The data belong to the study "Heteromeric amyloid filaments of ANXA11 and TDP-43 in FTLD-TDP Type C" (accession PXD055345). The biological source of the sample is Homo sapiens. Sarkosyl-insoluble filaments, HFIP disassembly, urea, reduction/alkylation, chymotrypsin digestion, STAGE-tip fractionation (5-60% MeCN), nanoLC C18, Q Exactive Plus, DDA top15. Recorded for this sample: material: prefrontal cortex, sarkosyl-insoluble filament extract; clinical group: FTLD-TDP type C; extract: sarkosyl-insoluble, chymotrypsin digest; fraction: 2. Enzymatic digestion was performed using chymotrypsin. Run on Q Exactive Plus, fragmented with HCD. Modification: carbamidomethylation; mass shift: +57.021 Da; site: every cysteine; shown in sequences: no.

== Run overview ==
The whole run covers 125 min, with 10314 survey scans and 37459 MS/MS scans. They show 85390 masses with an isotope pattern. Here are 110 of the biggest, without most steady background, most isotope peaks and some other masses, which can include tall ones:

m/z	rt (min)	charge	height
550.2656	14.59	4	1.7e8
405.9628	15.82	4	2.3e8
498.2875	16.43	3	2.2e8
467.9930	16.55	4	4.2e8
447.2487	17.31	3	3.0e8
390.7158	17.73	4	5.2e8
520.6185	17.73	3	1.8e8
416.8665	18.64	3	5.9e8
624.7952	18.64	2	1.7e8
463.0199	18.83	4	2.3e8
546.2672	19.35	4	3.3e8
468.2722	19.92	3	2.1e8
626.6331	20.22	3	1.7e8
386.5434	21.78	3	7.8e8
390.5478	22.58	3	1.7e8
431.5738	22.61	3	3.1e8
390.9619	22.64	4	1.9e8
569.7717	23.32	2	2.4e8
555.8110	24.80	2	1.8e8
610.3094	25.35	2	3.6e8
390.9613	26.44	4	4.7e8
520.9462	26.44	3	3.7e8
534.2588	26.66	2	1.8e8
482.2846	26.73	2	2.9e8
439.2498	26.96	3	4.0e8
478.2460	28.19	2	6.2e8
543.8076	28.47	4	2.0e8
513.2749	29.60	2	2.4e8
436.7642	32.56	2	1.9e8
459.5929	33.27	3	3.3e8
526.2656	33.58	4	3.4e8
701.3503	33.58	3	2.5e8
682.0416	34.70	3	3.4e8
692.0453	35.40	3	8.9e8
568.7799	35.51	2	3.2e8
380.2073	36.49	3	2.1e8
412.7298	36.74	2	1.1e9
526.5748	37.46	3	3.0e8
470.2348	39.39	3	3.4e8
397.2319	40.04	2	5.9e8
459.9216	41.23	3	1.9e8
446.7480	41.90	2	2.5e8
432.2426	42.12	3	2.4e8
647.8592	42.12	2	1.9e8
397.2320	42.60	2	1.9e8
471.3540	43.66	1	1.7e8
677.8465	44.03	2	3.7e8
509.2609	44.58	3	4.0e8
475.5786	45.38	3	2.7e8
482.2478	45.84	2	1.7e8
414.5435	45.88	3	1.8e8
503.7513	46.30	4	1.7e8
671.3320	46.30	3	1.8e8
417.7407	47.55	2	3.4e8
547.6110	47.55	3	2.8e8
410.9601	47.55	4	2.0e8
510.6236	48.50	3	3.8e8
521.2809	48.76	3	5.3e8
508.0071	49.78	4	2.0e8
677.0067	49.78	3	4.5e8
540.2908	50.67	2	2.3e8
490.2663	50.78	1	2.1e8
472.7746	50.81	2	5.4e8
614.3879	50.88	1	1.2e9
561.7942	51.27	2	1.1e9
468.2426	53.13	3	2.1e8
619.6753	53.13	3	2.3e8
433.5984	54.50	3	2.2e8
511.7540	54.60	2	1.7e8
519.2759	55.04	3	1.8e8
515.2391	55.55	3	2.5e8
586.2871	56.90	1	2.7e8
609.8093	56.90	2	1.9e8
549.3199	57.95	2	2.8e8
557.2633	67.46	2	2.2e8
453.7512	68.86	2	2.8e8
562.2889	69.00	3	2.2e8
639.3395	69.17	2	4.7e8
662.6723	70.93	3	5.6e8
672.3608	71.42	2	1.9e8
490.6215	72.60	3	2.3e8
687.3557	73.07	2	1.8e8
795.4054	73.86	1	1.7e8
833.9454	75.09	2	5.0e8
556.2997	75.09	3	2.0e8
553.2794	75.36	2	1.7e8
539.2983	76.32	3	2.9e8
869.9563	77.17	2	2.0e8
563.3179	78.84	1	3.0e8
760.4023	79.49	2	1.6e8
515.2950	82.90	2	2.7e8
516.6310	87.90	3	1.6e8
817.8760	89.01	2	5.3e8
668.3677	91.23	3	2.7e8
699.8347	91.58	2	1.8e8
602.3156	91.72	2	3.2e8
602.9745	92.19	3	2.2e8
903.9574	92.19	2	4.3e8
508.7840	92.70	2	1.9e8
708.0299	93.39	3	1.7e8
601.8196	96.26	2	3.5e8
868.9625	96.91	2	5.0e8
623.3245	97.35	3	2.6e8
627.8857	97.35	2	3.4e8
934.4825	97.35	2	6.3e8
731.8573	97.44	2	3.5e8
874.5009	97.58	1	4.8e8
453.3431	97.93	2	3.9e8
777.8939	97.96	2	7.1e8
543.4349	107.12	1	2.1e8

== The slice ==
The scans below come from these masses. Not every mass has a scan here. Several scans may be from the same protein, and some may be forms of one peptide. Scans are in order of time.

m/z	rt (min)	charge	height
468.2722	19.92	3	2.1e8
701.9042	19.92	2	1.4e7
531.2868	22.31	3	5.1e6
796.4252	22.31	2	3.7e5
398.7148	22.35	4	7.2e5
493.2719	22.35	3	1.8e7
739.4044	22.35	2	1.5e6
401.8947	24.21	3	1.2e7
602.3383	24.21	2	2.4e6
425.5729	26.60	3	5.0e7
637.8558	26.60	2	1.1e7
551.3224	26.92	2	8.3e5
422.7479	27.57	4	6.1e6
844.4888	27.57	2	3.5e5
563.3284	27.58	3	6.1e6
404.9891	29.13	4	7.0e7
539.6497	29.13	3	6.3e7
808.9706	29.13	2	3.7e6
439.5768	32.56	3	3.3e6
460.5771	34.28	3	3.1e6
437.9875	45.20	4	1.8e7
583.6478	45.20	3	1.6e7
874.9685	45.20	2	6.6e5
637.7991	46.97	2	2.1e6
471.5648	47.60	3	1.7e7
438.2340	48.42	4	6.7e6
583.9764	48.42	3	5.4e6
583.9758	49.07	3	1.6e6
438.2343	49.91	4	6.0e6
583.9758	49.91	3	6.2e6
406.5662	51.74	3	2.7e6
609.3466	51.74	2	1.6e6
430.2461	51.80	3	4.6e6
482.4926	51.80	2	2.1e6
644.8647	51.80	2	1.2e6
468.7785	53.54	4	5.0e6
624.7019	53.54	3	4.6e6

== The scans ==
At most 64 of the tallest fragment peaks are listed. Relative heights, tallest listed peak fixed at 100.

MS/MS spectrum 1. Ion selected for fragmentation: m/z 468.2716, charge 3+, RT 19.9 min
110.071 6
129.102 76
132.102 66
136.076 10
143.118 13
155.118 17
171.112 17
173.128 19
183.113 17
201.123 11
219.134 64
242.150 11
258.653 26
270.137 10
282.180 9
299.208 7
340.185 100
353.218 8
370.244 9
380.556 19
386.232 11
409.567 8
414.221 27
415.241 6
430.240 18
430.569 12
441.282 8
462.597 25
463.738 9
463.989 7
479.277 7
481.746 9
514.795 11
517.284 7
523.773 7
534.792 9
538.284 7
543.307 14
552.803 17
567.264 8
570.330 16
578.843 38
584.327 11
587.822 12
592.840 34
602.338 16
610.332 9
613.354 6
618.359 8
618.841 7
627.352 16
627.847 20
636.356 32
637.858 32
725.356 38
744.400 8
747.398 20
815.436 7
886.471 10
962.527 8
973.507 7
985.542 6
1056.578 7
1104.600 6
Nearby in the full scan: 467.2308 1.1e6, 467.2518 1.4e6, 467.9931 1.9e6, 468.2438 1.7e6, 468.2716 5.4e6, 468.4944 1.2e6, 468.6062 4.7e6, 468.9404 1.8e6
Proposed peptide: KAVAASKERSGVSL - 99%
Source protein: Histone H1.4 (H1-4, P10412) (or a close relative)
Peak identities:
132.102 → y1
143.118 → internal-AV-CO
171.112 → internal-AV
183.113 → b2-NH3
201.123 → y2-H2O
219.134 → y2
242.150 → internal-AVA
282.180 → b3-NH3
299.208 → b3
353.218 → b4-NH3
370.244 → b4
441.282 → b5
462.597 → p-NH3³⁺
514.795 → b10²⁺
517.284 → y10²⁺
534.792 → b11-NH3²⁺
543.307 → b11²⁺
552.803 → y11²⁺
584.327 → b12-NH3²⁺
592.840 → b12²⁺
602.338 → y12²⁺
618.359 → y6
627.352 → b13-H2O²⁺
627.847 → b13-NH3²⁺
636.356 → b13²⁺
637.858 → y13²⁺
747.398 → y7
962.527 → y9
1104.600 → y11

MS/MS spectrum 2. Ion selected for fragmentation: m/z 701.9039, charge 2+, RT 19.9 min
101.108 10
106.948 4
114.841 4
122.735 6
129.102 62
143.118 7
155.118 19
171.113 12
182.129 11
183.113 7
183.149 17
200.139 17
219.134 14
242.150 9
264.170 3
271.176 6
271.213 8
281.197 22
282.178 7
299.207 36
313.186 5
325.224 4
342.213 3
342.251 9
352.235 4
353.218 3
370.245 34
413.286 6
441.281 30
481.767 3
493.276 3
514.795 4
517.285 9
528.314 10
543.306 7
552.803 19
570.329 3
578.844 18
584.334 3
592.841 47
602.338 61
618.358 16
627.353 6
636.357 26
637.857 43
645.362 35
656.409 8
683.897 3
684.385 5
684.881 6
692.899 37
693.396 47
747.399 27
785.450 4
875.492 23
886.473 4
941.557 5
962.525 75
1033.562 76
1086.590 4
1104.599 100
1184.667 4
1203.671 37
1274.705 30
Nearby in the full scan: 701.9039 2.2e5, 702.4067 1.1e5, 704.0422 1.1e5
The same neutral mass as scan 1, at another charge and at about the same time. Shared peaks include that scan's y6, y7, y9, y10²⁺, y11, y11²⁺, y12²⁺ and y13²⁺.
Proposed peptide: KAVAASKERSGVSL - 99%
Source protein: Histone H1.4 (H1-4, P10412) (or a close relative)
Peak identities:
101.108 → a1
143.118 → internal-AV-CO
171.113 → internal-AV
182.129 → b2-H2O
183.113 → b2-NH3
200.139 → b2
219.134 → y2
242.150 → internal-AVA
271.213 → a3
281.197 → b3-H2O
282.178 → b3-NH3
299.207 → b3
313.186 → internal-AVAA
342.251 → a4
352.235 → b4-H2O
353.218 → b4-NH3
370.245 → b4
413.286 → a5
441.281 → b5
481.767 → y9²⁺
514.795 → b10²⁺
517.285 → y10²⁺
528.314 → b6
543.306 → b11²⁺
552.803 → y11²⁺
592.841 → b12²⁺
602.338 → y12²⁺
618.358 → y6
627.353 → b13-H2O²⁺
636.357 → b13²⁺
637.857 → y13²⁺
656.409 → b7
692.899 → p-H2O²⁺
693.396 → p-NH3²⁺
747.399 → y7
785.450 → b8
875.492 → y8
941.557 → b9
962.525 → y9
1033.562 → y10
1086.590 → y11-H2O
1104.599 → y11
1184.667 → b12
1203.671 → y12
1274.705 → y13

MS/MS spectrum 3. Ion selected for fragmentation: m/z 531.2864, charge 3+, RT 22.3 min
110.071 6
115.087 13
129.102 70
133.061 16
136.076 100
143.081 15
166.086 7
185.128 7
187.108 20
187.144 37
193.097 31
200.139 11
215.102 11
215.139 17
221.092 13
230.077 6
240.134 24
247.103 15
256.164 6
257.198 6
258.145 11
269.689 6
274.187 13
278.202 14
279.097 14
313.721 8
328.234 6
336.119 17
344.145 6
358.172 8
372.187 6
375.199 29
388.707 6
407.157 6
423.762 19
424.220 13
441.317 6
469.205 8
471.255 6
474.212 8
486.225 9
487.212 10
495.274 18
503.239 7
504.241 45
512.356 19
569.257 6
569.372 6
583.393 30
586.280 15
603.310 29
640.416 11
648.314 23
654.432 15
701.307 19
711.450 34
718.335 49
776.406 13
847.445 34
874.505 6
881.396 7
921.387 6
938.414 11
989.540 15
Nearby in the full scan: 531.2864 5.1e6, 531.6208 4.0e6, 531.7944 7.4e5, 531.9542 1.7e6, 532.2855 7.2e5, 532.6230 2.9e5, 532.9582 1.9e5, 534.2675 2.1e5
Proposed peptide: KKALAAAGYDVEKNN - 99%
Source protein: Histone H1.4 (H1-4, P10412) (or a close relative)
Peak identities:
115.087 → internal-AA-CO
129.102 → b2²⁺
133.061 → y1
136.076 → immonium Y
143.081 → internal-AA
185.128 → internal-AL
187.108 → internal-DV-CO
193.097 → internal-GY-CO
200.139 → internal-KA
215.102 → internal-DV
221.092 → internal-GY
230.077 → y2-NH3
240.134 → internal-EK-H2O
247.103 → y2
256.164 → internal-ALA
257.198 → b2
258.145 → internal-EK
279.097 → internal-YD
328.234 → b3
336.119 → internal-GYD
344.145 → internal-DVE
358.172 → y3-NH3
372.187 → internal-EKN
375.199 → y3
407.157 → internal-AGYD
441.317 → b4
471.255 → internal-VEKN
486.225 → y4-H2O
487.212 → y4-NH3
495.274 → b10²⁺
504.241 → y4
512.356 → b5
583.393 → b6
586.280 → y5-NH3
603.310 → y5
654.432 → b7
701.307 → y6-NH3
711.450 → b8
718.335 → y6
881.396 → y7
921.387 → y8-NH3
938.414 → y8
989.540 → b10

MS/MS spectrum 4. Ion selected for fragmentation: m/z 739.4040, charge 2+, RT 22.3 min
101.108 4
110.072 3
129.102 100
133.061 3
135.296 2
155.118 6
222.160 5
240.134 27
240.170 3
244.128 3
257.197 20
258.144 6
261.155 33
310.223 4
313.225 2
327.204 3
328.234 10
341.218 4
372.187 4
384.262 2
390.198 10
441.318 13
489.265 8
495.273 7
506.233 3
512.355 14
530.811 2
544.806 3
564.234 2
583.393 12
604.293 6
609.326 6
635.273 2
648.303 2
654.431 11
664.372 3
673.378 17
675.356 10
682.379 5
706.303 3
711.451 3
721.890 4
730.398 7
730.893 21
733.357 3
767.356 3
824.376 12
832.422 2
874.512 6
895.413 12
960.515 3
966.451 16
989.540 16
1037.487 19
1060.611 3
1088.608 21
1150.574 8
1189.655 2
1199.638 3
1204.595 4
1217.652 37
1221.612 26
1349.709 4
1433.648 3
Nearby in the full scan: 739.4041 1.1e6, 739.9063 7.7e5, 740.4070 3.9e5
Compared with scan 3, this peptide measures about 114.04 Da lighter. Recurring here: scan 3's b4, b5, b6, b7, b8, b10, b10²⁺ and y1. Shifted by that mass: scan 3's y3 to 261.155 (y2 here), y4 to 390.198 (y3 here), y5 to 489.265 (y4 here), y6 to 604.293 (y5 here), y7 to 767.356 (y6 here).
Proposed peptide: KKALAAAGYDVEKN - 99%
Source protein: Histone H1.4 (H1-4, P10412) (or a close relative)
Peak identities:
101.108 → a1
133.061 → y1
240.134 → internal-EK-H2O
240.170 → b2-NH3
244.128 → y2-NH3
257.197 → b2
258.144 → internal-EK
261.155 → y2
310.223 → b3-H2O
313.225 → internal-KAL
327.204 → internal-ALAA
328.234 → b3
372.187 → y3-H2O
384.262 → internal-KALA
390.198 → y3
441.318 → b4
489.265 → y4
495.273 → b10²⁺
512.355 → b5
544.806 → b11²⁺
583.393 → b6
604.293 → y5
609.326 → b12²⁺
654.431 → b7
664.372 → b13-H2O²⁺
673.378 → b13²⁺
675.356 → y13²⁺
711.451 → b8
730.398 → p-H2O²⁺
730.893 → p-NH3²⁺
767.356 → y6
824.376 → y7
874.512 → b9
895.413 → y8
966.451 → y9
989.540 → b10
1037.487 → y10
1060.611 → a11
1088.608 → b11
1150.574 → y11
1189.655 → a12
1199.638 → b12-H2O
1217.652 → b12
1221.612 → y12
1349.709 → y13

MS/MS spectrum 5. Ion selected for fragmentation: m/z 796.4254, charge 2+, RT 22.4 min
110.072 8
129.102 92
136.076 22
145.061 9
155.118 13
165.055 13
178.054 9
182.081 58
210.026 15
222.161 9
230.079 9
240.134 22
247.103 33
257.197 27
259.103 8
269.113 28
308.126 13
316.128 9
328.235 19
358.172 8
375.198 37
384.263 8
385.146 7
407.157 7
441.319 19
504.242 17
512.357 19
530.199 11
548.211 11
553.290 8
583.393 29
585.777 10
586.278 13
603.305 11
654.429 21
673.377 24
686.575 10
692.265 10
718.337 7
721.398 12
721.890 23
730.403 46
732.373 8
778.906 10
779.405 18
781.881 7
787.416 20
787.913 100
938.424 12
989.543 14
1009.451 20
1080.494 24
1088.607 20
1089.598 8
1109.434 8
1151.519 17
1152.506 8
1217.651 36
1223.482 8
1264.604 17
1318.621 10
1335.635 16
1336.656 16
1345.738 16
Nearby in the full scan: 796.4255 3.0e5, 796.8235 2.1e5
The same neutral mass as scan 3, at another charge and at about the same time. The peaks in common include that scan's b7, b10, y2, y3, y4, y5, y6 and y8.
Proposed peptide: KKALAAAGYDVEKNN - 99%
Source protein: Histone H1.4 (H1-4, P10412) (or a close relative)
Peak identities:
136.076 → immonium Y
230.079 → y2-NH3
247.103 → y2
257.197 → b2
328.235 → b3
358.172 → y3-NH3
375.198 → y3
384.263 → internal-KALA
407.157 → internal-AGYD
441.319 → b4
504.242 → y4
512.357 → b5
583.393 → b6
586.278 → y5-NH3
603.305 → y5
654.429 → b7
673.377 → b13²⁺
718.337 → y6
721.398 → b14-H2O²⁺
721.890 → b14-NH3²⁺
730.403 → b14²⁺
732.373 → y14²⁺
787.416 → p-H2O²⁺
787.913 → p-NH3²⁺
938.424 → y8
989.543 → b10
1009.451 → y9
1080.494 → y10
1088.607 → b11
1151.519 → y11
1217.651 → b12
1264.604 → y12
1318.621 → y13-NH3
1335.635 → y13
1345.738 → b13

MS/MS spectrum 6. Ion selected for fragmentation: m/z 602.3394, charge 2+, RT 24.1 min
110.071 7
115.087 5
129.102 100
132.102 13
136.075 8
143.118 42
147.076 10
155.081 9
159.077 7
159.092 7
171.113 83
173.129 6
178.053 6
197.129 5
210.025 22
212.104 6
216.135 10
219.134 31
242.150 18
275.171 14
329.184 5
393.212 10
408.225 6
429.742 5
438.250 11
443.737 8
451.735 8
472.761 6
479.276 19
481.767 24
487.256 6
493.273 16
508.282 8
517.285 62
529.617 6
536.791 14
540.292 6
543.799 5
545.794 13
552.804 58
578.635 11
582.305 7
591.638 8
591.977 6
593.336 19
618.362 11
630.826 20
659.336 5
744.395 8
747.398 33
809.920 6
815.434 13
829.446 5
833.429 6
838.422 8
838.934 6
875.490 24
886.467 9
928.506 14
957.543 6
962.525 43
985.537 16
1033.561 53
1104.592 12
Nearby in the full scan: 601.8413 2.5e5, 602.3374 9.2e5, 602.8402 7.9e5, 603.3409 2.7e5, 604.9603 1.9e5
Compared with scan 1, the neutral mass is about 199.13 Da lighter. Recurring here: scan 1's y1, y2, y6, y7, y9, y10²⁺, y11 and y11²⁺. Moved by the same mass, divided by the ion's charge: scan 1's b4 to 171.113 (b2 here), b5 to 242.150 (b3 here), b11²⁺ to 443.737 (b9²⁺ here), b12²⁺ to 493.273 (b10²⁺ here), b13²⁺ to 536.791 (b11²⁺ here).
Proposed peptide: VAASKERSGVSL - 99%
Source protein: Histone H1.4 (H1-4, P10412) (or a close relative)
Peak identities:
132.102 → y1
143.118 → a2
159.077 → internal-AS
171.113 → b2
216.135 → internal-SK
219.134 → y2
242.150 → b3
329.184 → b4
438.250 → y8²⁺
443.737 → b9²⁺
472.761 → y9-H2O²⁺
481.767 → y9²⁺
493.273 → b10²⁺
508.282 → y10-H2O²⁺
517.285 → y10²⁺
536.791 → b11²⁺
543.799 → y11-H2O²⁺
552.804 → y11²⁺
593.336 → p-H2O²⁺
618.362 → y6
747.398 → y7
829.446 → b8
875.490 → y8
886.467 → b9
957.543 → a10
962.525 → y9
985.537 → b10
1033.561 → y10
1104.592 → y11

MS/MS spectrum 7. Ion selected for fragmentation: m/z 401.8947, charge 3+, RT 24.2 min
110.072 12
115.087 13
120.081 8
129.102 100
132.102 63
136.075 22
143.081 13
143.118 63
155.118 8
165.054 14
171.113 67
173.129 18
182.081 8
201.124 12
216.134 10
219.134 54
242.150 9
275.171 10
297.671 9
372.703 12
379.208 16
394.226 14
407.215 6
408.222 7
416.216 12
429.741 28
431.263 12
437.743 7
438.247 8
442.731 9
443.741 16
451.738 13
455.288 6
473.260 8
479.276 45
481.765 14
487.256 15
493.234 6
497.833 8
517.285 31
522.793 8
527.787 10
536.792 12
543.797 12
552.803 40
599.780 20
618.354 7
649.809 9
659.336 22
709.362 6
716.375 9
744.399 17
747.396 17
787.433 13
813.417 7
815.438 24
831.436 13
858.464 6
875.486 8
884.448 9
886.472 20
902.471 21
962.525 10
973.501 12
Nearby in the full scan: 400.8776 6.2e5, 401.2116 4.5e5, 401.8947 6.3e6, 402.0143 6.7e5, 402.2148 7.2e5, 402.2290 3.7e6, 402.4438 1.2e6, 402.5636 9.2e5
The same neutral mass as scan 6, at another charge and at about the same time. Shared peaks include that scan's y6, y7, y8, y8²⁺, y9, y9²⁺, y10²⁺ and y11²⁺.
Proposed peptide: VAASKERSGVSL - 99%
Source protein: Histone H1.4 (H1-4, P10412) (or a close relative)
Peak identities:
115.087 → internal-AA-CO
132.102 → y1
143.081 → internal-AA
143.118 → a2
171.113 → b2
201.124 → y2-H2O
216.134 → internal-SK
219.134 → y2
242.150 → b3
416.216 → internal-ASKE
429.741 → y8-NH3²⁺
438.247 → y8²⁺
443.741 → b9²⁺
481.765 → y9²⁺
517.285 → y10²⁺
527.787 → b11-H2O²⁺
536.792 → b11²⁺
543.797 → y11-H2O²⁺
552.803 → y11²⁺
618.354 → y6
747.396 → y7
858.464 → y8-NH3
875.486 → y8
886.472 → b9
962.525 → y9

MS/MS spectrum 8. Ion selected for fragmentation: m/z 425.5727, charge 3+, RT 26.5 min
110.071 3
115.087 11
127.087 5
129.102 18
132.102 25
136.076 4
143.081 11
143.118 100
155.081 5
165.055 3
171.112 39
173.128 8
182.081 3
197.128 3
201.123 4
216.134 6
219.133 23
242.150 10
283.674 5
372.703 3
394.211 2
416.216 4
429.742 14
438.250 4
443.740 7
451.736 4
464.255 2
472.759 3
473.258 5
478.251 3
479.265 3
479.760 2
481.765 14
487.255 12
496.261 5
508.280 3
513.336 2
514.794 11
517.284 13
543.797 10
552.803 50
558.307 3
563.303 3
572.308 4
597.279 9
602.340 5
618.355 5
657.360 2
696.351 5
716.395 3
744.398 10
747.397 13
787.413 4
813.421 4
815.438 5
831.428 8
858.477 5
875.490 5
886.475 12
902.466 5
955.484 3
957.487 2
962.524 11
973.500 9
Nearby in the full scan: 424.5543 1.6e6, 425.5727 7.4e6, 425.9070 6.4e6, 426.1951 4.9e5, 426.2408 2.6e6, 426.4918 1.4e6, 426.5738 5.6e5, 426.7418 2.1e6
Relative to scan 6, this peptide measures about 71.03 Da heavier. Shared peaks include that scan's y6, y7, y8, y8²⁺, y9, y9²⁺, y10²⁺ and y11²⁺. Moved by the same mass, divided by the ion's charge: scan 6's b2 to 242.150 (b3 here), b11²⁺ to 572.308 (b12²⁺ here).
Proposed peptide: AVAASKERSGVSL - 99%
Source protein: Histone H1.4 (H1-4, P10412) (or a close relative)
Peak identities:
115.087 → internal-AA-CO
132.102 → y1
143.081 → internal-AA
143.118 → a2
171.112 → b2
201.123 → y2-H2O
216.134 → internal-SK
219.133 → y2
242.150 → b3
416.216 → internal-ASKE
438.250 → y8²⁺
472.759 → y9-H2O²⁺
481.765 → y9²⁺
508.280 → y10-H2O²⁺
517.284 → y10²⁺
543.797 → y11-H2O²⁺
552.803 → y11²⁺
563.303 → b12-H2O²⁺
572.308 → b12²⁺
602.340 → y12²⁺
618.355 → y6
657.360 → b7
747.397 → y7
875.490 → y8
962.524 → y9

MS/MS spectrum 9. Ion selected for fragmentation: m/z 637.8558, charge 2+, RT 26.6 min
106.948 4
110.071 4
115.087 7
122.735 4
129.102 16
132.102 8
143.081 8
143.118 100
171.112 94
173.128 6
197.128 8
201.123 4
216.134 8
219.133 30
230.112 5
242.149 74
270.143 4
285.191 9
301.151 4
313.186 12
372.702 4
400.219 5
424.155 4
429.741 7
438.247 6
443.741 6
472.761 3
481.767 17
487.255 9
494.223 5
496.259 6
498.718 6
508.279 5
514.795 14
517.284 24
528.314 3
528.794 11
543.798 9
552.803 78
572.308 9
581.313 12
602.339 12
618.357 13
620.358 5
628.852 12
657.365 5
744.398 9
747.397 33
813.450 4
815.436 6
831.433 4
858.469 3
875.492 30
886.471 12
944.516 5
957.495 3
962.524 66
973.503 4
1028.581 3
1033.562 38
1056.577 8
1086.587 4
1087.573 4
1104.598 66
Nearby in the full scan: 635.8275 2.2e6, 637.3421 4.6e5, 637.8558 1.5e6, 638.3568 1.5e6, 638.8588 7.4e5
Same neutral mass as scan 8, at another charge and at about the same time. Shared peaks include scan 8's y7, y8, y8²⁺, y9, y9²⁺, y10²⁺, y11²⁺ and y12²⁺.
Proposed peptide: AVAASKERSGVSL - 99%
Source protein: Histone H1.4 (H1-4, P10412) (or a close relative)
Peak identities:
115.087 → internal-AA-CO
132.102 → y1
143.081 → internal-AA
143.118 → a2
171.112 → b2
201.123 → y2-H2O
216.134 → internal-SK
219.133 → y2
230.112 → internal-AAS
242.149 → b3
285.191 → a4
313.186 → b4
400.219 → b5
429.741 → y8-NH3²⁺
438.247 → y8²⁺
472.761 → y9-H2O²⁺
481.767 → y9²⁺
508.279 → y10-H2O²⁺
517.284 → y10²⁺
528.314 → b6
528.794 → b11²⁺
543.798 → y11-H2O²⁺
552.803 → y11²⁺
572.308 → b12²⁺
602.339 → y12²⁺
618.357 → y6
628.852 → p-H2O²⁺
747.397 → y7
813.450 → b8
858.469 → y8-NH3
875.492 → y8
944.516 → y9-H2O
962.524 → y9
1028.581 → a11
1033.562 → y10
1056.577 → b11
1086.587 → y11-H2O
1087.573 → y11-NH3
1104.598 → y11

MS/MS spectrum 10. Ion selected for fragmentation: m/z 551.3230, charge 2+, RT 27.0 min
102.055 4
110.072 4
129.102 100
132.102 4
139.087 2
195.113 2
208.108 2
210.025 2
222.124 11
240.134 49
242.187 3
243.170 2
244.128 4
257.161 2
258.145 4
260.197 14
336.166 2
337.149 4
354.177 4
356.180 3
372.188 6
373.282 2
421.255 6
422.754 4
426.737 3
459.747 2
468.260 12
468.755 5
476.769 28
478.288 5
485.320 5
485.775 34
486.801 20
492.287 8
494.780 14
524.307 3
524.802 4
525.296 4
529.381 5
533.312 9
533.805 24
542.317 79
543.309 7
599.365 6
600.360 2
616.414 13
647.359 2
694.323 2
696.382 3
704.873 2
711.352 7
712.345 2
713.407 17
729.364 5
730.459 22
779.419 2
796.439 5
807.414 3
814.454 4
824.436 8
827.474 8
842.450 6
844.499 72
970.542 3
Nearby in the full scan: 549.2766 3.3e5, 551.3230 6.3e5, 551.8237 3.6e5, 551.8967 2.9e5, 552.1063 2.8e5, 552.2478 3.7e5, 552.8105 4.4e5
Proposed peptide: EKNNSRIKL - 99%
Source protein: Histone H1.4 (H1-4, P10412) (or a close relative)
Peak identities:
102.055 → a1
132.102 → y1
240.134 → b2-H2O
242.187 → y2-H2O
243.170 → y2-NH3
258.145 → b2
260.197 → y2
354.177 → b3-H2O
356.180 → b6-H2O²⁺
372.188 → b3
373.282 → y3
422.754 → y7²⁺
476.769 → b8-H2O²⁺
478.288 → y8-NH3²⁺
485.320 → internal-SRIK
485.775 → b8²⁺
486.801 → y8²⁺
529.381 → y4
542.317 → p-H2O²⁺
616.414 → y5
711.352 → b6-H2O
729.364 → b6
730.459 → y6
814.454 → a7
824.436 → b7-H2O
827.474 → y7-NH3
842.450 → b7
844.499 → y7
970.542 → b8

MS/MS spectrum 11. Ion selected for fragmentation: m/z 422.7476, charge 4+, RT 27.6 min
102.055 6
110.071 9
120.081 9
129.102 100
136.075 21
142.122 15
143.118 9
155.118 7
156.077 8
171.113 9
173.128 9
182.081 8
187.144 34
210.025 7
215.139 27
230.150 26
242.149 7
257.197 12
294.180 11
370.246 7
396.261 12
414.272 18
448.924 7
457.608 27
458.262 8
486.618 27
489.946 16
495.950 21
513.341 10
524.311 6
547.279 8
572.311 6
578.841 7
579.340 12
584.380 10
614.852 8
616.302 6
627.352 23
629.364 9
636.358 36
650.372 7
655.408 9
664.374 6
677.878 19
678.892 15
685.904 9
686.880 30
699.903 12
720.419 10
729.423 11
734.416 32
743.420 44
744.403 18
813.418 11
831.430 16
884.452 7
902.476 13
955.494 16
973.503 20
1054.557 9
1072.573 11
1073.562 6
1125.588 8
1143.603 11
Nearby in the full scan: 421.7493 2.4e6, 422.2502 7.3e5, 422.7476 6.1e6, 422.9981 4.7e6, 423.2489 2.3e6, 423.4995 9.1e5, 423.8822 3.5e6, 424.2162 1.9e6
Proposed peptide: ITKAVAASKERSGVSLA - 99%
Source protein: Histone H1.4 (H1-4, P10412) (or a close relative)
Peak identities:
102.055 → immonium E
187.144 → a2
215.139 → b2
242.149 → internal-AVA
370.246 → internal-KAVA
396.261 → b4-H2O
414.272 → b4
495.950 → b15³⁺
513.341 → b5
584.380 → b6
650.372 → b13²⁺
655.408 → b7
664.374 → y14-H2O²⁺
699.903 → b14²⁺
734.416 → b15-H2O²⁺
743.420 → b15²⁺

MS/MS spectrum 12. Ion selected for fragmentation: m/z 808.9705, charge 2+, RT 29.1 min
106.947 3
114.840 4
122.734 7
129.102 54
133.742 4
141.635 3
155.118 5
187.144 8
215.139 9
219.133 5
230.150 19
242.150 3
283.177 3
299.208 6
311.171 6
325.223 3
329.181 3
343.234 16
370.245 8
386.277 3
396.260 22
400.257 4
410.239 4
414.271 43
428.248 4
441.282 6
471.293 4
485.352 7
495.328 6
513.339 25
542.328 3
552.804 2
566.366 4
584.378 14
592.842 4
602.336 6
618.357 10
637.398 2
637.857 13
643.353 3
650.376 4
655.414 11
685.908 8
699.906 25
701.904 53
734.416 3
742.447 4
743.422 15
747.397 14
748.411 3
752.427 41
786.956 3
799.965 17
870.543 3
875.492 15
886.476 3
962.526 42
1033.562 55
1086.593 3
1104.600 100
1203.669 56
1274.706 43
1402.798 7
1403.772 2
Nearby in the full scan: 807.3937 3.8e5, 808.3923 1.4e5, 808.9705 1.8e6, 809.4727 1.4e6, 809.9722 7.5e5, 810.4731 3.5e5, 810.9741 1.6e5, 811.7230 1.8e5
Compared with scan 11, this peptide measures about 71.03 Da lighter. Recurring here: scan 11's b2, b4, b5, b6, b7, b13²⁺, b14²⁺ and b15²⁺.
Proposed peptide: ITKAVAASKERSGVSL - 99%
Source protein: Histone H1.4 (H1-4, P10412) (or a close relative)
Peak identities:
187.144 → a2
215.139 → b2
219.133 → y2
230.150 → internal-TK
242.150 → internal-AVA
299.208 → internal-KAV
325.223 → b3-H2O
329.181 → internal-VAAS
343.234 → b3
370.245 → internal-KAVA
386.277 → a4
396.260 → b4-H2O
400.257 → internal-TKAV
414.271 → b4
495.328 → b5-H2O
513.339 → b5
552.804 → y11²⁺
566.366 → b6-H2O
584.378 → b6
602.336 → y12²⁺
618.357 → y6
637.398 → b7-H2O
637.857 → y13²⁺
650.376 → b13²⁺
655.414 → b7
699.906 → b14²⁺
701.904 → y14²⁺
734.416 → b15-H2O²⁺
742.447 → b8
743.422 → b15²⁺
747.397 → y7
752.427 → y15²⁺
799.965 → p-H2O²⁺
870.543 → b9
875.492 → y8
962.526 → y9
1033.562 → y10
1086.593 → y11-H2O
1104.600 → y11
1203.669 → y12
1274.706 → y13
1402.798 → y14

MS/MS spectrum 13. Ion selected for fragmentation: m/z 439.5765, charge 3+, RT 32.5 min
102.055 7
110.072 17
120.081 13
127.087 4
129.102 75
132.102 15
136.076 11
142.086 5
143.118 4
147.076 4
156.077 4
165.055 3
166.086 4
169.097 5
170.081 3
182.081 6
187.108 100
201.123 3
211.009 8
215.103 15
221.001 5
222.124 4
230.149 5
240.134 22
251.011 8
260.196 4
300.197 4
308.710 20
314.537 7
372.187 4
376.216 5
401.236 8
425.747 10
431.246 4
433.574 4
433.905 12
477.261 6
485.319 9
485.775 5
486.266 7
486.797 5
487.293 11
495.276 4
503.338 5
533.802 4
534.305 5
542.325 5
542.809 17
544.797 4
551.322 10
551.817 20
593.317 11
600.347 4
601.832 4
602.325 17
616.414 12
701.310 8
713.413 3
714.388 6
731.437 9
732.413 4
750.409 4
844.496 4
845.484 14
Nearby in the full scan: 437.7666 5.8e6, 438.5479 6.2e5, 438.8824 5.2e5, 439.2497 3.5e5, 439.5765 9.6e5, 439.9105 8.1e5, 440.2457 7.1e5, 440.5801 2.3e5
Relative to scan 10, the neutral mass is about 215.08 Da heavier. Recurring here: scan 10's y1, y2 and y5. Shifted by that mass, divided by the ion's charge: scan 10's b8²⁺ to 593.317 (b10²⁺ here).
Proposed peptide: DVEKNN(+0.98)SRIKL - 95%
Source protein: Histone H1.4 (H1-4, P10412) (or a close relative)
Peak identities:
102.055 → immonium E
132.102 → y1
187.108 → a2
215.103 → b2
260.196 → y2
300.197 → y5-NH3²⁺
308.710 → y5²⁺
372.187 → internal-EKN
401.236 → y10³⁺
433.574 → p-H2O³⁺
433.905 → p-NH3³⁺
485.319 → internal-SRIK
487.293 → y8²⁺
542.809 → y9-H2O²⁺
551.817 → y9²⁺
593.317 → b10²⁺
616.414 → y5
701.310 → b6
731.437 → y6
845.484 → y7

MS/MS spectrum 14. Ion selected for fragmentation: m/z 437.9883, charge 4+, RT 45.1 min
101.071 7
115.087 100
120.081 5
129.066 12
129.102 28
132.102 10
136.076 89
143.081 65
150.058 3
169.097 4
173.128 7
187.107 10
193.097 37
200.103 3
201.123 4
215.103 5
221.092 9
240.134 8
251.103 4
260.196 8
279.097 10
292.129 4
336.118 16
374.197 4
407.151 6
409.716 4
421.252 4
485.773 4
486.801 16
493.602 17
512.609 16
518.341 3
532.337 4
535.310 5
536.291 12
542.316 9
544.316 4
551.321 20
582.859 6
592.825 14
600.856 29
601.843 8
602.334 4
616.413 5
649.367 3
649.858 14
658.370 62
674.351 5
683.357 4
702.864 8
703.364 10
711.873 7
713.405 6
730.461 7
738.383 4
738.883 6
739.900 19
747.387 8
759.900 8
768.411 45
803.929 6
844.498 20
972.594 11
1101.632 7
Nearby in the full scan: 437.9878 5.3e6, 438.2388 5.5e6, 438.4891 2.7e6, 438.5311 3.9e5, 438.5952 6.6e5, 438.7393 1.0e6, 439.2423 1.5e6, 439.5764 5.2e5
Compared with scan 10, this peptide measures about 647.29 Da heavier. Recurring here: that scan's y1, y2, y5, y6, y7 and y8²⁺.
Proposed peptide: AAAGYDVEKNNSRIKL - 99%
Source protein: Histone H1.4 (H1-4, P10412) (or a close relative)
Peak identities:
101.071 → internal-AG-CO
115.087 → a2
129.066 → internal-AG
132.102 → y1
136.076 → immonium Y
143.081 → b2
187.107 → internal-DV-CO
193.097 → internal-GY-CO
200.103 → internal-AAG
215.103 → internal-DV
221.092 → internal-GY
251.103 → internal-YD-CO
260.196 → y2
279.097 → internal-YD
292.129 → internal-AGY
336.118 → internal-GYD
486.801 → y8²⁺
493.602 → y12³⁺
512.609 → y13³⁺
536.291 → y14³⁺
542.316 → y9-H2O²⁺
551.321 → y9²⁺
600.856 → y10²⁺
616.413 → y5
649.367 → y11-H2O²⁺
649.858 → y11-NH3²⁺
658.370 → y11²⁺
730.461 → y6
739.900 → y12²⁺
759.900 → y13-NH3²⁺
768.411 → y13²⁺
803.929 → y14²⁺
844.498 → y7
972.594 → y8
1101.632 → y9

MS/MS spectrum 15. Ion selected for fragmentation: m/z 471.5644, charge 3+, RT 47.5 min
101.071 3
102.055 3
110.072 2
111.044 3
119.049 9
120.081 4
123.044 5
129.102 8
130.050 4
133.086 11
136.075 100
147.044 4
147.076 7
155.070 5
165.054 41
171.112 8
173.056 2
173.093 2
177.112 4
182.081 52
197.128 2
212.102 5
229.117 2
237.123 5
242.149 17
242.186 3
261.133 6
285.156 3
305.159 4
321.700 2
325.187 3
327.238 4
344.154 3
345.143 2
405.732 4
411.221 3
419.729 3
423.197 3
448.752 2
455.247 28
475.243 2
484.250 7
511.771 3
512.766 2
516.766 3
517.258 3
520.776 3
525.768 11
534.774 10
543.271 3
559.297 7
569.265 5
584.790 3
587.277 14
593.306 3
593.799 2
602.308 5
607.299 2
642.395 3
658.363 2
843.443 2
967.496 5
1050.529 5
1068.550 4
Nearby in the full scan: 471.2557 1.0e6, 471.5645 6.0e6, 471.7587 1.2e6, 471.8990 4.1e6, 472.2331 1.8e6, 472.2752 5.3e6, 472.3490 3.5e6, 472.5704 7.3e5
Proposed peptide: KKYVMSTETYY - 90%
Source protein: Hydrocephalus-inducing protein homolog (HYDIN, Q4G0P3)
Peak identities:
102.055 → immonium E
129.102 → b2²⁺
136.075 → immonium Y
182.081 → y1
345.143 → y2
411.221 → b7-NH3²⁺
419.729 → b7²⁺
475.243 → b8-H2O²⁺
484.250 → b8²⁺
525.768 → b9-H2O²⁺
534.774 → b9²⁺
607.299 → b10-H2O²⁺
967.496 → b8
1050.529 → b9-H2O
1068.550 → b9

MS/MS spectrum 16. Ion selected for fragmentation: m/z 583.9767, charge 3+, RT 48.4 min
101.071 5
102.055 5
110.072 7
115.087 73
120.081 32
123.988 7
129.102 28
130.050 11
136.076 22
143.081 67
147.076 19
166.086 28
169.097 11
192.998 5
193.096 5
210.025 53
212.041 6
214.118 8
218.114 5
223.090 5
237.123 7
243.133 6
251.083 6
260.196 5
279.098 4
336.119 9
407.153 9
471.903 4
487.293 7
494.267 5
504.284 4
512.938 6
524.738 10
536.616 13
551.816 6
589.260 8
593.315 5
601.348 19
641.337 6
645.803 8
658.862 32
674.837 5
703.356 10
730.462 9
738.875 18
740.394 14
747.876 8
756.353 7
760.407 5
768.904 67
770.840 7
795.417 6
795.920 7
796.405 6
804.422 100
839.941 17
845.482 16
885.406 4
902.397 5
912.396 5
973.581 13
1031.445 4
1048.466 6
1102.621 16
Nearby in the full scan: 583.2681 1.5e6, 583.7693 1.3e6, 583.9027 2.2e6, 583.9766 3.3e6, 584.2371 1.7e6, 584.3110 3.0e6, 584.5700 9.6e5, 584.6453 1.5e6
Relative to scan 14, the neutral mass is about 0.98 Da heavier. The peaks in common include that scan's b2, y2 and y6. Shifted by that mass, divided by the ion's charge: that scan's y7 to 845.482, y8 to 973.581, y8²⁺ to 487.293, y9 to 1102.621, y9²⁺ to 551.816.
Proposed peptide: AAAGYDVEKN(+0.98)NSRIKL - 95%
Source protein: Histone H1.4 (H1-4, P10412) (or a close relative)
Peak identities:
102.055 → immonium E
115.087 → a2
136.076 → immonium Y
143.081 → b2
214.118 → b3
260.196 → y2
279.098 → internal-YD
336.119 → internal-GYD
407.153 → internal-AGYD
487.293 → y8²⁺
512.938 → y13³⁺
536.616 → y14³⁺
551.816 → y9²⁺
601.348 → y10²⁺
658.862 → y11²⁺
730.462 → y6
740.394 → y12²⁺
768.904 → y13²⁺
795.417 → y14-H2O²⁺
795.920 → y14-H2O²⁺ iso1
804.422 → y14²⁺
839.941 → y15²⁺
845.482 → y7
973.581 → y8
1102.621 → y9

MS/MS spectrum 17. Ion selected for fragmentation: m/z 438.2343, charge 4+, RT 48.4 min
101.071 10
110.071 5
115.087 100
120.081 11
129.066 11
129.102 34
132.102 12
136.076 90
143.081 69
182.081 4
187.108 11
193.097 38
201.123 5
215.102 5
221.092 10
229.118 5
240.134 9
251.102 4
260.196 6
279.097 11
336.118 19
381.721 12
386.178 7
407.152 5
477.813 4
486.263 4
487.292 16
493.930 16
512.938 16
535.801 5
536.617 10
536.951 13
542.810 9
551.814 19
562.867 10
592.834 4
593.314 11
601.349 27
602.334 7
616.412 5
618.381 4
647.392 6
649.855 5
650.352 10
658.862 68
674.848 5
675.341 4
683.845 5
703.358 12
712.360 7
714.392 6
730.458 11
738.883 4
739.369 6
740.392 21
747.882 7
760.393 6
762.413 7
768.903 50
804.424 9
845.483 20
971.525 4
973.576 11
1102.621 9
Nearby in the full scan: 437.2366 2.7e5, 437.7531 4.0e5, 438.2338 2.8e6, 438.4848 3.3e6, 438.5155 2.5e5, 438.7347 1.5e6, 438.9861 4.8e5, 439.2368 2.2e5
Same neutral mass as scan 16, at another charge and at about the same time. Shared peaks include scan 16's y9²⁺, y10²⁺, y11²⁺, y12²⁺, y13²⁺, y13³⁺, y14²⁺ and y14³⁺.
Proposed peptide: AAAGYDVEKN(+0.98)NSRIKL - 95%
Source protein: Histone H1.4 (H1-4, P10412) (or a close relative)
Peak identities:
101.071 → internal-AG-CO
115.087 → a2
129.066 → internal-AG
132.102 → y1
136.076 → immonium Y
143.081 → b2
187.108 → internal-DV-CO
193.097 → internal-GY-CO
201.123 → internal-VE-CO
215.102 → internal-DV
221.092 → internal-GY
229.118 → internal-VE
251.102 → internal-YD-CO
260.196 → y2
279.097 → internal-YD
336.118 → internal-GYD
487.292 → y8²⁺
493.930 → y12³⁺
512.938 → y13³⁺
536.617 → y14³⁺
536.951 → y14³⁺ iso1
542.810 → y9-H2O²⁺
551.814 → y9²⁺
592.834 → y10-NH3²⁺
601.349 → y10²⁺
616.412 → y5
649.855 → y11-H2O²⁺
650.352 → y11-NH3²⁺
658.862 → y11²⁺
730.458 → y6
740.392 → y12²⁺
760.393 → y13-NH3²⁺
768.903 → y13²⁺
804.424 → y14²⁺
845.483 → y7
973.576 → y8
1102.621 → y9

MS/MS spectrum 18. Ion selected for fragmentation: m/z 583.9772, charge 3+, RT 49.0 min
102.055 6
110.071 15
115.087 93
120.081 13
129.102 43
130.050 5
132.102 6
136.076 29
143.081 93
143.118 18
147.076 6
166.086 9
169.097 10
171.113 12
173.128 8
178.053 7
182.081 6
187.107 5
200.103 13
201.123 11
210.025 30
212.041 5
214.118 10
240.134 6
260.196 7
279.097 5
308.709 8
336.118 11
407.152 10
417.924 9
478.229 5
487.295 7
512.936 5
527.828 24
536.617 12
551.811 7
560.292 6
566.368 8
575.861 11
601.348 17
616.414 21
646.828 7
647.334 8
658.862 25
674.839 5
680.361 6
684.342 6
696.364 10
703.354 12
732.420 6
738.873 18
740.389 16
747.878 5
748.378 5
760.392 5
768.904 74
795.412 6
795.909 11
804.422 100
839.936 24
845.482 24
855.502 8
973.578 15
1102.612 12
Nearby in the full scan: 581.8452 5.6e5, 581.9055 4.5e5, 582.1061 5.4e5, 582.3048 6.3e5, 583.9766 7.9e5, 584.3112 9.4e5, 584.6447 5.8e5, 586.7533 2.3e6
The same precursor as scan 16. A modification may sit on another residue here, which would move the fragments between the two sites. Recurring here: that scan's y10²⁺, y11²⁺, y12²⁺, y13²⁺, y13³⁺, y14²⁺, y14³⁺ and y15²⁺.
Proposed peptide: AAAGYDVEKNN(+0.98)SRIKL - 70%; or AAAGYDVEKN(+0.98)NSRIKL - 25%
These differ only in where the modification sits.
Source protein: Histone H1.4 (H1-4, P10412) (or a close relative)
Peak identities (first sequence):
102.055 → immonium E
115.087 → a2
132.102 → y1
136.076 → immonium Y
143.081 → b2
200.103 → internal-AAG
214.118 → b3
260.196 → y2
279.097 → internal-YD
308.709 → y5²⁺
336.118 → internal-GYD
487.295 → y8²⁺
512.936 → y13³⁺
536.617 → y14³⁺
551.811 → y9²⁺
560.292 → y15³⁺
601.348 → y10²⁺
616.414 → y5
658.862 → y11²⁺
740.389 → y12²⁺
760.392 → y13-NH3²⁺
768.904 → y13²⁺
795.412 → y14-H2O²⁺
795.909 → y14-NH3²⁺
804.422 → y14²⁺
839.936 → y15²⁺
845.482 → y7
973.578 → y8
1102.612 → y9

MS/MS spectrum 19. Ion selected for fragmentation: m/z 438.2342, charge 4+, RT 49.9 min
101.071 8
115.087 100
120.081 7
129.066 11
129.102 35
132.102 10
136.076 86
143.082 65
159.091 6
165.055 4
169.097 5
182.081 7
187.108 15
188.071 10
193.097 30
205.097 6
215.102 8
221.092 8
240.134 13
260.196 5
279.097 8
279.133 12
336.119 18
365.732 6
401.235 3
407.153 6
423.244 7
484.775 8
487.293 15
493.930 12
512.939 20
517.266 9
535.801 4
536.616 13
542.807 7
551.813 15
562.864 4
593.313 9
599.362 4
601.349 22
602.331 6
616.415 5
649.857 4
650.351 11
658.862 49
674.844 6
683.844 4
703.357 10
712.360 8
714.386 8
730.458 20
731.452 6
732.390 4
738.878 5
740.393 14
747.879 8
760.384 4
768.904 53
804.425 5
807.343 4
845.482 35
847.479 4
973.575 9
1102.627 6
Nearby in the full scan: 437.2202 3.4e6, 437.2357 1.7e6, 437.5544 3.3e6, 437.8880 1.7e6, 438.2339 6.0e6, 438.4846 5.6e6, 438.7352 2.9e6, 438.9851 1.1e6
The same precursor as scan 17. Shared peaks include that scan's y10²⁺, y11²⁺, y12²⁺, y12³⁺, y13²⁺, y13³⁺, y14²⁺ and y14³⁺.
Proposed peptide: AAAGYDVEKN(+0.98)NSRIKL - 99%
Source protein: Histone H1.4 (H1-4, P10412) (or a close relative)
Peak identities:
101.071 → internal-AG-CO
115.087 → a2
129.066 → internal-AG
132.102 → y1
136.076 → immonium Y
143.082 → b2
187.108 → internal-DV-CO
193.097 → internal-GY-CO
215.102 → internal-DV
221.092 → internal-GY
260.196 → y2
279.097 → internal-YD
336.119 → internal-GYD
365.732 → y6²⁺
401.235 → y10³⁺
407.153 → internal-AGYD
423.244 → y7²⁺
487.293 → y8²⁺
493.930 → y12³⁺
512.939 → y13³⁺
536.616 → y14³⁺
542.807 → y9-H2O²⁺
551.813 → y9²⁺
601.349 → y10²⁺
616.415 → y5
649.857 → y11-H2O²⁺
650.351 → y11-NH3²⁺
658.862 → y11²⁺
730.458 → y6
740.393 → y12²⁺
760.384 → y13-NH3²⁺
768.904 → y13²⁺
804.425 → y14²⁺
845.482 → y7
973.575 → y8
1102.627 → y9

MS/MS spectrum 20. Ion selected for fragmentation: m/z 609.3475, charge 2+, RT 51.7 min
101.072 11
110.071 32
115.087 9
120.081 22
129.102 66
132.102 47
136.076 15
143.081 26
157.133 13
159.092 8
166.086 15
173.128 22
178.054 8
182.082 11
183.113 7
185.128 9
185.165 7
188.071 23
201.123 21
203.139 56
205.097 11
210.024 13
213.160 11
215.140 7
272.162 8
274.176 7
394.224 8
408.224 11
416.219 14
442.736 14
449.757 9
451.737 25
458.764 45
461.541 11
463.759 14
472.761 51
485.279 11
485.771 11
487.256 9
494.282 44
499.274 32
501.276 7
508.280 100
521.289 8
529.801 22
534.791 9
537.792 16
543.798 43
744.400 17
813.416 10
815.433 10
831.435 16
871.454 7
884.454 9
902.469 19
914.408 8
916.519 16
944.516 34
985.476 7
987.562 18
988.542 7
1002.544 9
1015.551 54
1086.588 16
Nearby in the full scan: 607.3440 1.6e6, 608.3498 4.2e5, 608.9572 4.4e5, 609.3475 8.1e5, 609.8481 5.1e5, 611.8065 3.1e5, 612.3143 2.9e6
Proposed peptide: SKERSGVSLAAL - 99%
Source protein: Histone H1.4 (H1-4, P10412) (or a close relative)
Peak identities:
115.087 → internal-AA-CO
132.102 → y1
143.081 → internal-AA
173.128 → internal-SL-CO
183.113 → internal-SL-H2O
185.128 → y2-H2O
201.123 → internal-SL
203.139 → y2
272.162 → internal-SLA
274.176 → y3
416.219 → b8²⁺
463.759 → b9-H2O²⁺
472.761 → b9²⁺
499.274 → b10-H2O²⁺
501.276 → b4
508.280 → b10²⁺
534.791 → b11-H2O²⁺
543.798 → b11²⁺
744.400 → b7
813.416 → b8-H2O
831.435 → b8
916.519 → a9
944.516 → b9
987.562 → a10
1015.551 → b10
1086.588 → b11

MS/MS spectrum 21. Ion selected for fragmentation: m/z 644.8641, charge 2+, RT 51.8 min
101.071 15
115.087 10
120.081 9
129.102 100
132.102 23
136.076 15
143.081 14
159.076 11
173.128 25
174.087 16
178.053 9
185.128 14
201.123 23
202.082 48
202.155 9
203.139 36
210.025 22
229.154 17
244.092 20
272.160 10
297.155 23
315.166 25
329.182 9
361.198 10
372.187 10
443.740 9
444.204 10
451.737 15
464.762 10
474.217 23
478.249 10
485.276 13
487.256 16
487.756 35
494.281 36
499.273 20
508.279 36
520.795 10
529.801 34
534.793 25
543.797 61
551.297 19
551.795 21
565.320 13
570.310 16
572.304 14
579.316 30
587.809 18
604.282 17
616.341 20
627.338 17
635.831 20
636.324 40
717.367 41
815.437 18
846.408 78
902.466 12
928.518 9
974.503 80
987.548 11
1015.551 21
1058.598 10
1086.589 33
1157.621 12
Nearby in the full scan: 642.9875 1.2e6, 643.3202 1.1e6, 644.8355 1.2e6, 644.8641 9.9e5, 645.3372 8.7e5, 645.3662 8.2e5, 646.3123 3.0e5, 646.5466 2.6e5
Compared with scan 20, this peptide measures about 71.03 Da heavier. Shared peaks include that scan's y1 and y2. Moved by the same mass, divided by the ion's charge: that scan's b7 to 815.437 (b8 here), b8 to 902.466 (b9 here), b8²⁺ to 451.737 (b9²⁺ here), b9 to 1015.551 (b10 here), b9²⁺ to 508.279 (b10²⁺ here).
Proposed peptide: ASKERSGVSLAAL - 99%
Source protein: Histone H1.4 (H1-4, P10412) (or a close relative)
Peak identities:
132.102 → y1
159.076 → b2
185.128 → y2-H2O
203.139 → y2
272.160 → internal-SLA
451.737 → b9²⁺
499.273 → b10-H2O²⁺
508.279 → b10²⁺
534.793 → b11-H2O²⁺
543.797 → b11²⁺
570.310 → b12-H2O²⁺
579.316 → b12²⁺
815.437 → b8
902.466 → b9
1015.551 → b10
1058.598 → a11
1086.589 → b11
1157.621 → b12

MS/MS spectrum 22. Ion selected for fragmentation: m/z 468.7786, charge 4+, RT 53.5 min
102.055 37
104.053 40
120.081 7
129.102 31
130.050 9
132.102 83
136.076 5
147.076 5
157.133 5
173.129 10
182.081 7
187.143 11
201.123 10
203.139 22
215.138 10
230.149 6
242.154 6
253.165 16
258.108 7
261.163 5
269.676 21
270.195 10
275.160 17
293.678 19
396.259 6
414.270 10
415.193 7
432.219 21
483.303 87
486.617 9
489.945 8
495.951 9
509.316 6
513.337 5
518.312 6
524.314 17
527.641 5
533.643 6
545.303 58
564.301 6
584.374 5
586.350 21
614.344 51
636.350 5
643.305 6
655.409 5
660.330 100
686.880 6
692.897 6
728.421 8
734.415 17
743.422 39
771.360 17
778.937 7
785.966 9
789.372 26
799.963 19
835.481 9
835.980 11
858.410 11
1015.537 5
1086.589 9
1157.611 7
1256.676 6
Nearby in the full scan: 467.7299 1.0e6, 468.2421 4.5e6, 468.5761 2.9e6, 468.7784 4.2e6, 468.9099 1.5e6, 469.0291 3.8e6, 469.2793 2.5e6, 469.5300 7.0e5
Relative to scan 11, this peptide measures about 184.12 Da heavier. Shared peaks include that scan's b2, b4, b5, b6, b7, b15²⁺ and b15³⁺.
Proposed peptide: ITKAVAASKERSGVSLAAL - 99%
Source protein: Histone H1.4 (H1-4, P10412) (or a close relative)
Peak identities:
102.055 → immonium E
132.102 → y1
187.143 → a2
203.139 → y2
215.138 → b2
396.259 → b4-H2O
414.270 → b4
495.951 → b15³⁺
513.337 → b5
533.643 → b16³⁺
584.374 → b6
636.350 → y13-NH3²⁺
655.409 → b7
734.415 → b15-H2O²⁺
743.422 → b15²⁺
799.963 → b16²⁺
835.481 → b17²⁺
835.980 → b17²⁺ iso1

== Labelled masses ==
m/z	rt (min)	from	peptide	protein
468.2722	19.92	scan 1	KAVAASKERSGVSL	H1-4 (or a close relative)
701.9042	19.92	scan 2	KAVAASKERSGVSL	H1-4 (or a close relative)
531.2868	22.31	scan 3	KKALAAAGYDVEKNN	H1-4 (or a close relative)
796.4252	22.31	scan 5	KKALAAAGYDVEKNN	H1-4 (or a close relative)
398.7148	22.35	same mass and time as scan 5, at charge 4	KKALAAAGYDVEKNN	H1-4 (or a close relative)
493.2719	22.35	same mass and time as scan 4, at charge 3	KKALAAAGYDVEKN	H1-4 (or a close relative)
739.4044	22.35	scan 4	KKALAAAGYDVEKN	H1-4 (or a close relative)
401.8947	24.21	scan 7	VAASKERSGVSL	H1-4 (or a close relative)
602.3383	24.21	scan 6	VAASKERSGVSL	H1-4 (or a close relative)
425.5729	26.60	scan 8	AVAASKERSGVSL	H1-4 (or a close relative)
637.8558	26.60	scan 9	AVAASKERSGVSL	H1-4 (or a close relative)
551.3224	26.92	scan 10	EKNNSRIKL	H1-4 (or a close relative)
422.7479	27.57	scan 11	ITKAVAASKERSGVSLA	H1-4 (or a close relative)
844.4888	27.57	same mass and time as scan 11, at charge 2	ITKAVAASKERSGVSLA	H1-4 (or a close relative)
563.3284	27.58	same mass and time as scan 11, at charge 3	ITKAVAASKERSGVSLA	H1-4 (or a close relative)
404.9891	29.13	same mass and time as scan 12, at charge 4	ITKAVAASKERSGVSL	H1-4 (or a close relative)
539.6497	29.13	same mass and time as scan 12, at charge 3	ITKAVAASKERSGVSL	H1-4 (or a close relative)
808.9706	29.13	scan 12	ITKAVAASKERSGVSL	H1-4 (or a close relative)
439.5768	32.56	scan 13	DVEKNN(+0.98)SRIKL	H1-4 (or a close relative)
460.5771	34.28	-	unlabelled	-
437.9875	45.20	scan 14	AAAGYDVEKNNSRIKL	H1-4 (or a close relative)
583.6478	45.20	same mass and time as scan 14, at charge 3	AAAGYDVEKNNSRIKL	H1-4 (or a close relative)
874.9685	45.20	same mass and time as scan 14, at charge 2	AAAGYDVEKNNSRIKL	H1-4 (or a close relative)
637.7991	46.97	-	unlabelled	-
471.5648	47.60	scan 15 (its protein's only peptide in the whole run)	KKYVMSTETYY	HYDIN (rests on one peptide)
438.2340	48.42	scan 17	AAAGYDVEKN(+0.98)NSRIKL	H1-4 (or a close relative)
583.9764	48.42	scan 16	AAAGYDVEKN(+0.98)NSRIKL	H1-4 (or a close relative)
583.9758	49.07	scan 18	AAAGYDVEKNN(+0.98)SRIKL (site uncertain)	H1-4 (or a close relative)
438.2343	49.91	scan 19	AAAGYDVEKN(+0.98)NSRIKL	H1-4 (or a close relative)
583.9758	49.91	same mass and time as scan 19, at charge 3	AAAGYDVEKN(+0.98)NSRIKL	H1-4 (or a close relative)
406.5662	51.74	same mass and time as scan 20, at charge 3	SKERSGVSLAAL	H1-4 (or a close relative)
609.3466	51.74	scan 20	SKERSGVSLAAL	H1-4 (or a close relative)
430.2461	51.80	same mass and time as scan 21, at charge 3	ASKERSGVSLAAL	H1-4 (or a close relative)
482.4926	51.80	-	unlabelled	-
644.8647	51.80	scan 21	ASKERSGVSLAAL	H1-4 (or a close relative)
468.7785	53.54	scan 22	ITKAVAASKERSGVSLAAL	H1-4 (or a close relative)
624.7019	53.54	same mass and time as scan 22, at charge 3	ITKAVAASKERSGVSLAAL	H1-4 (or a close relative)

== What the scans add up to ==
- Scans 1, 2, 3, 4, 5, 6, 7, 8, 9, 10, 11, 12, 13, 14, 16, 17, 18, 19, 20, 21 and 22: 13 peptides of Histone H1.4 (H1-4, P10412). These scans cover residues 44-82 of its 219 residues. Each could also come from a close relative.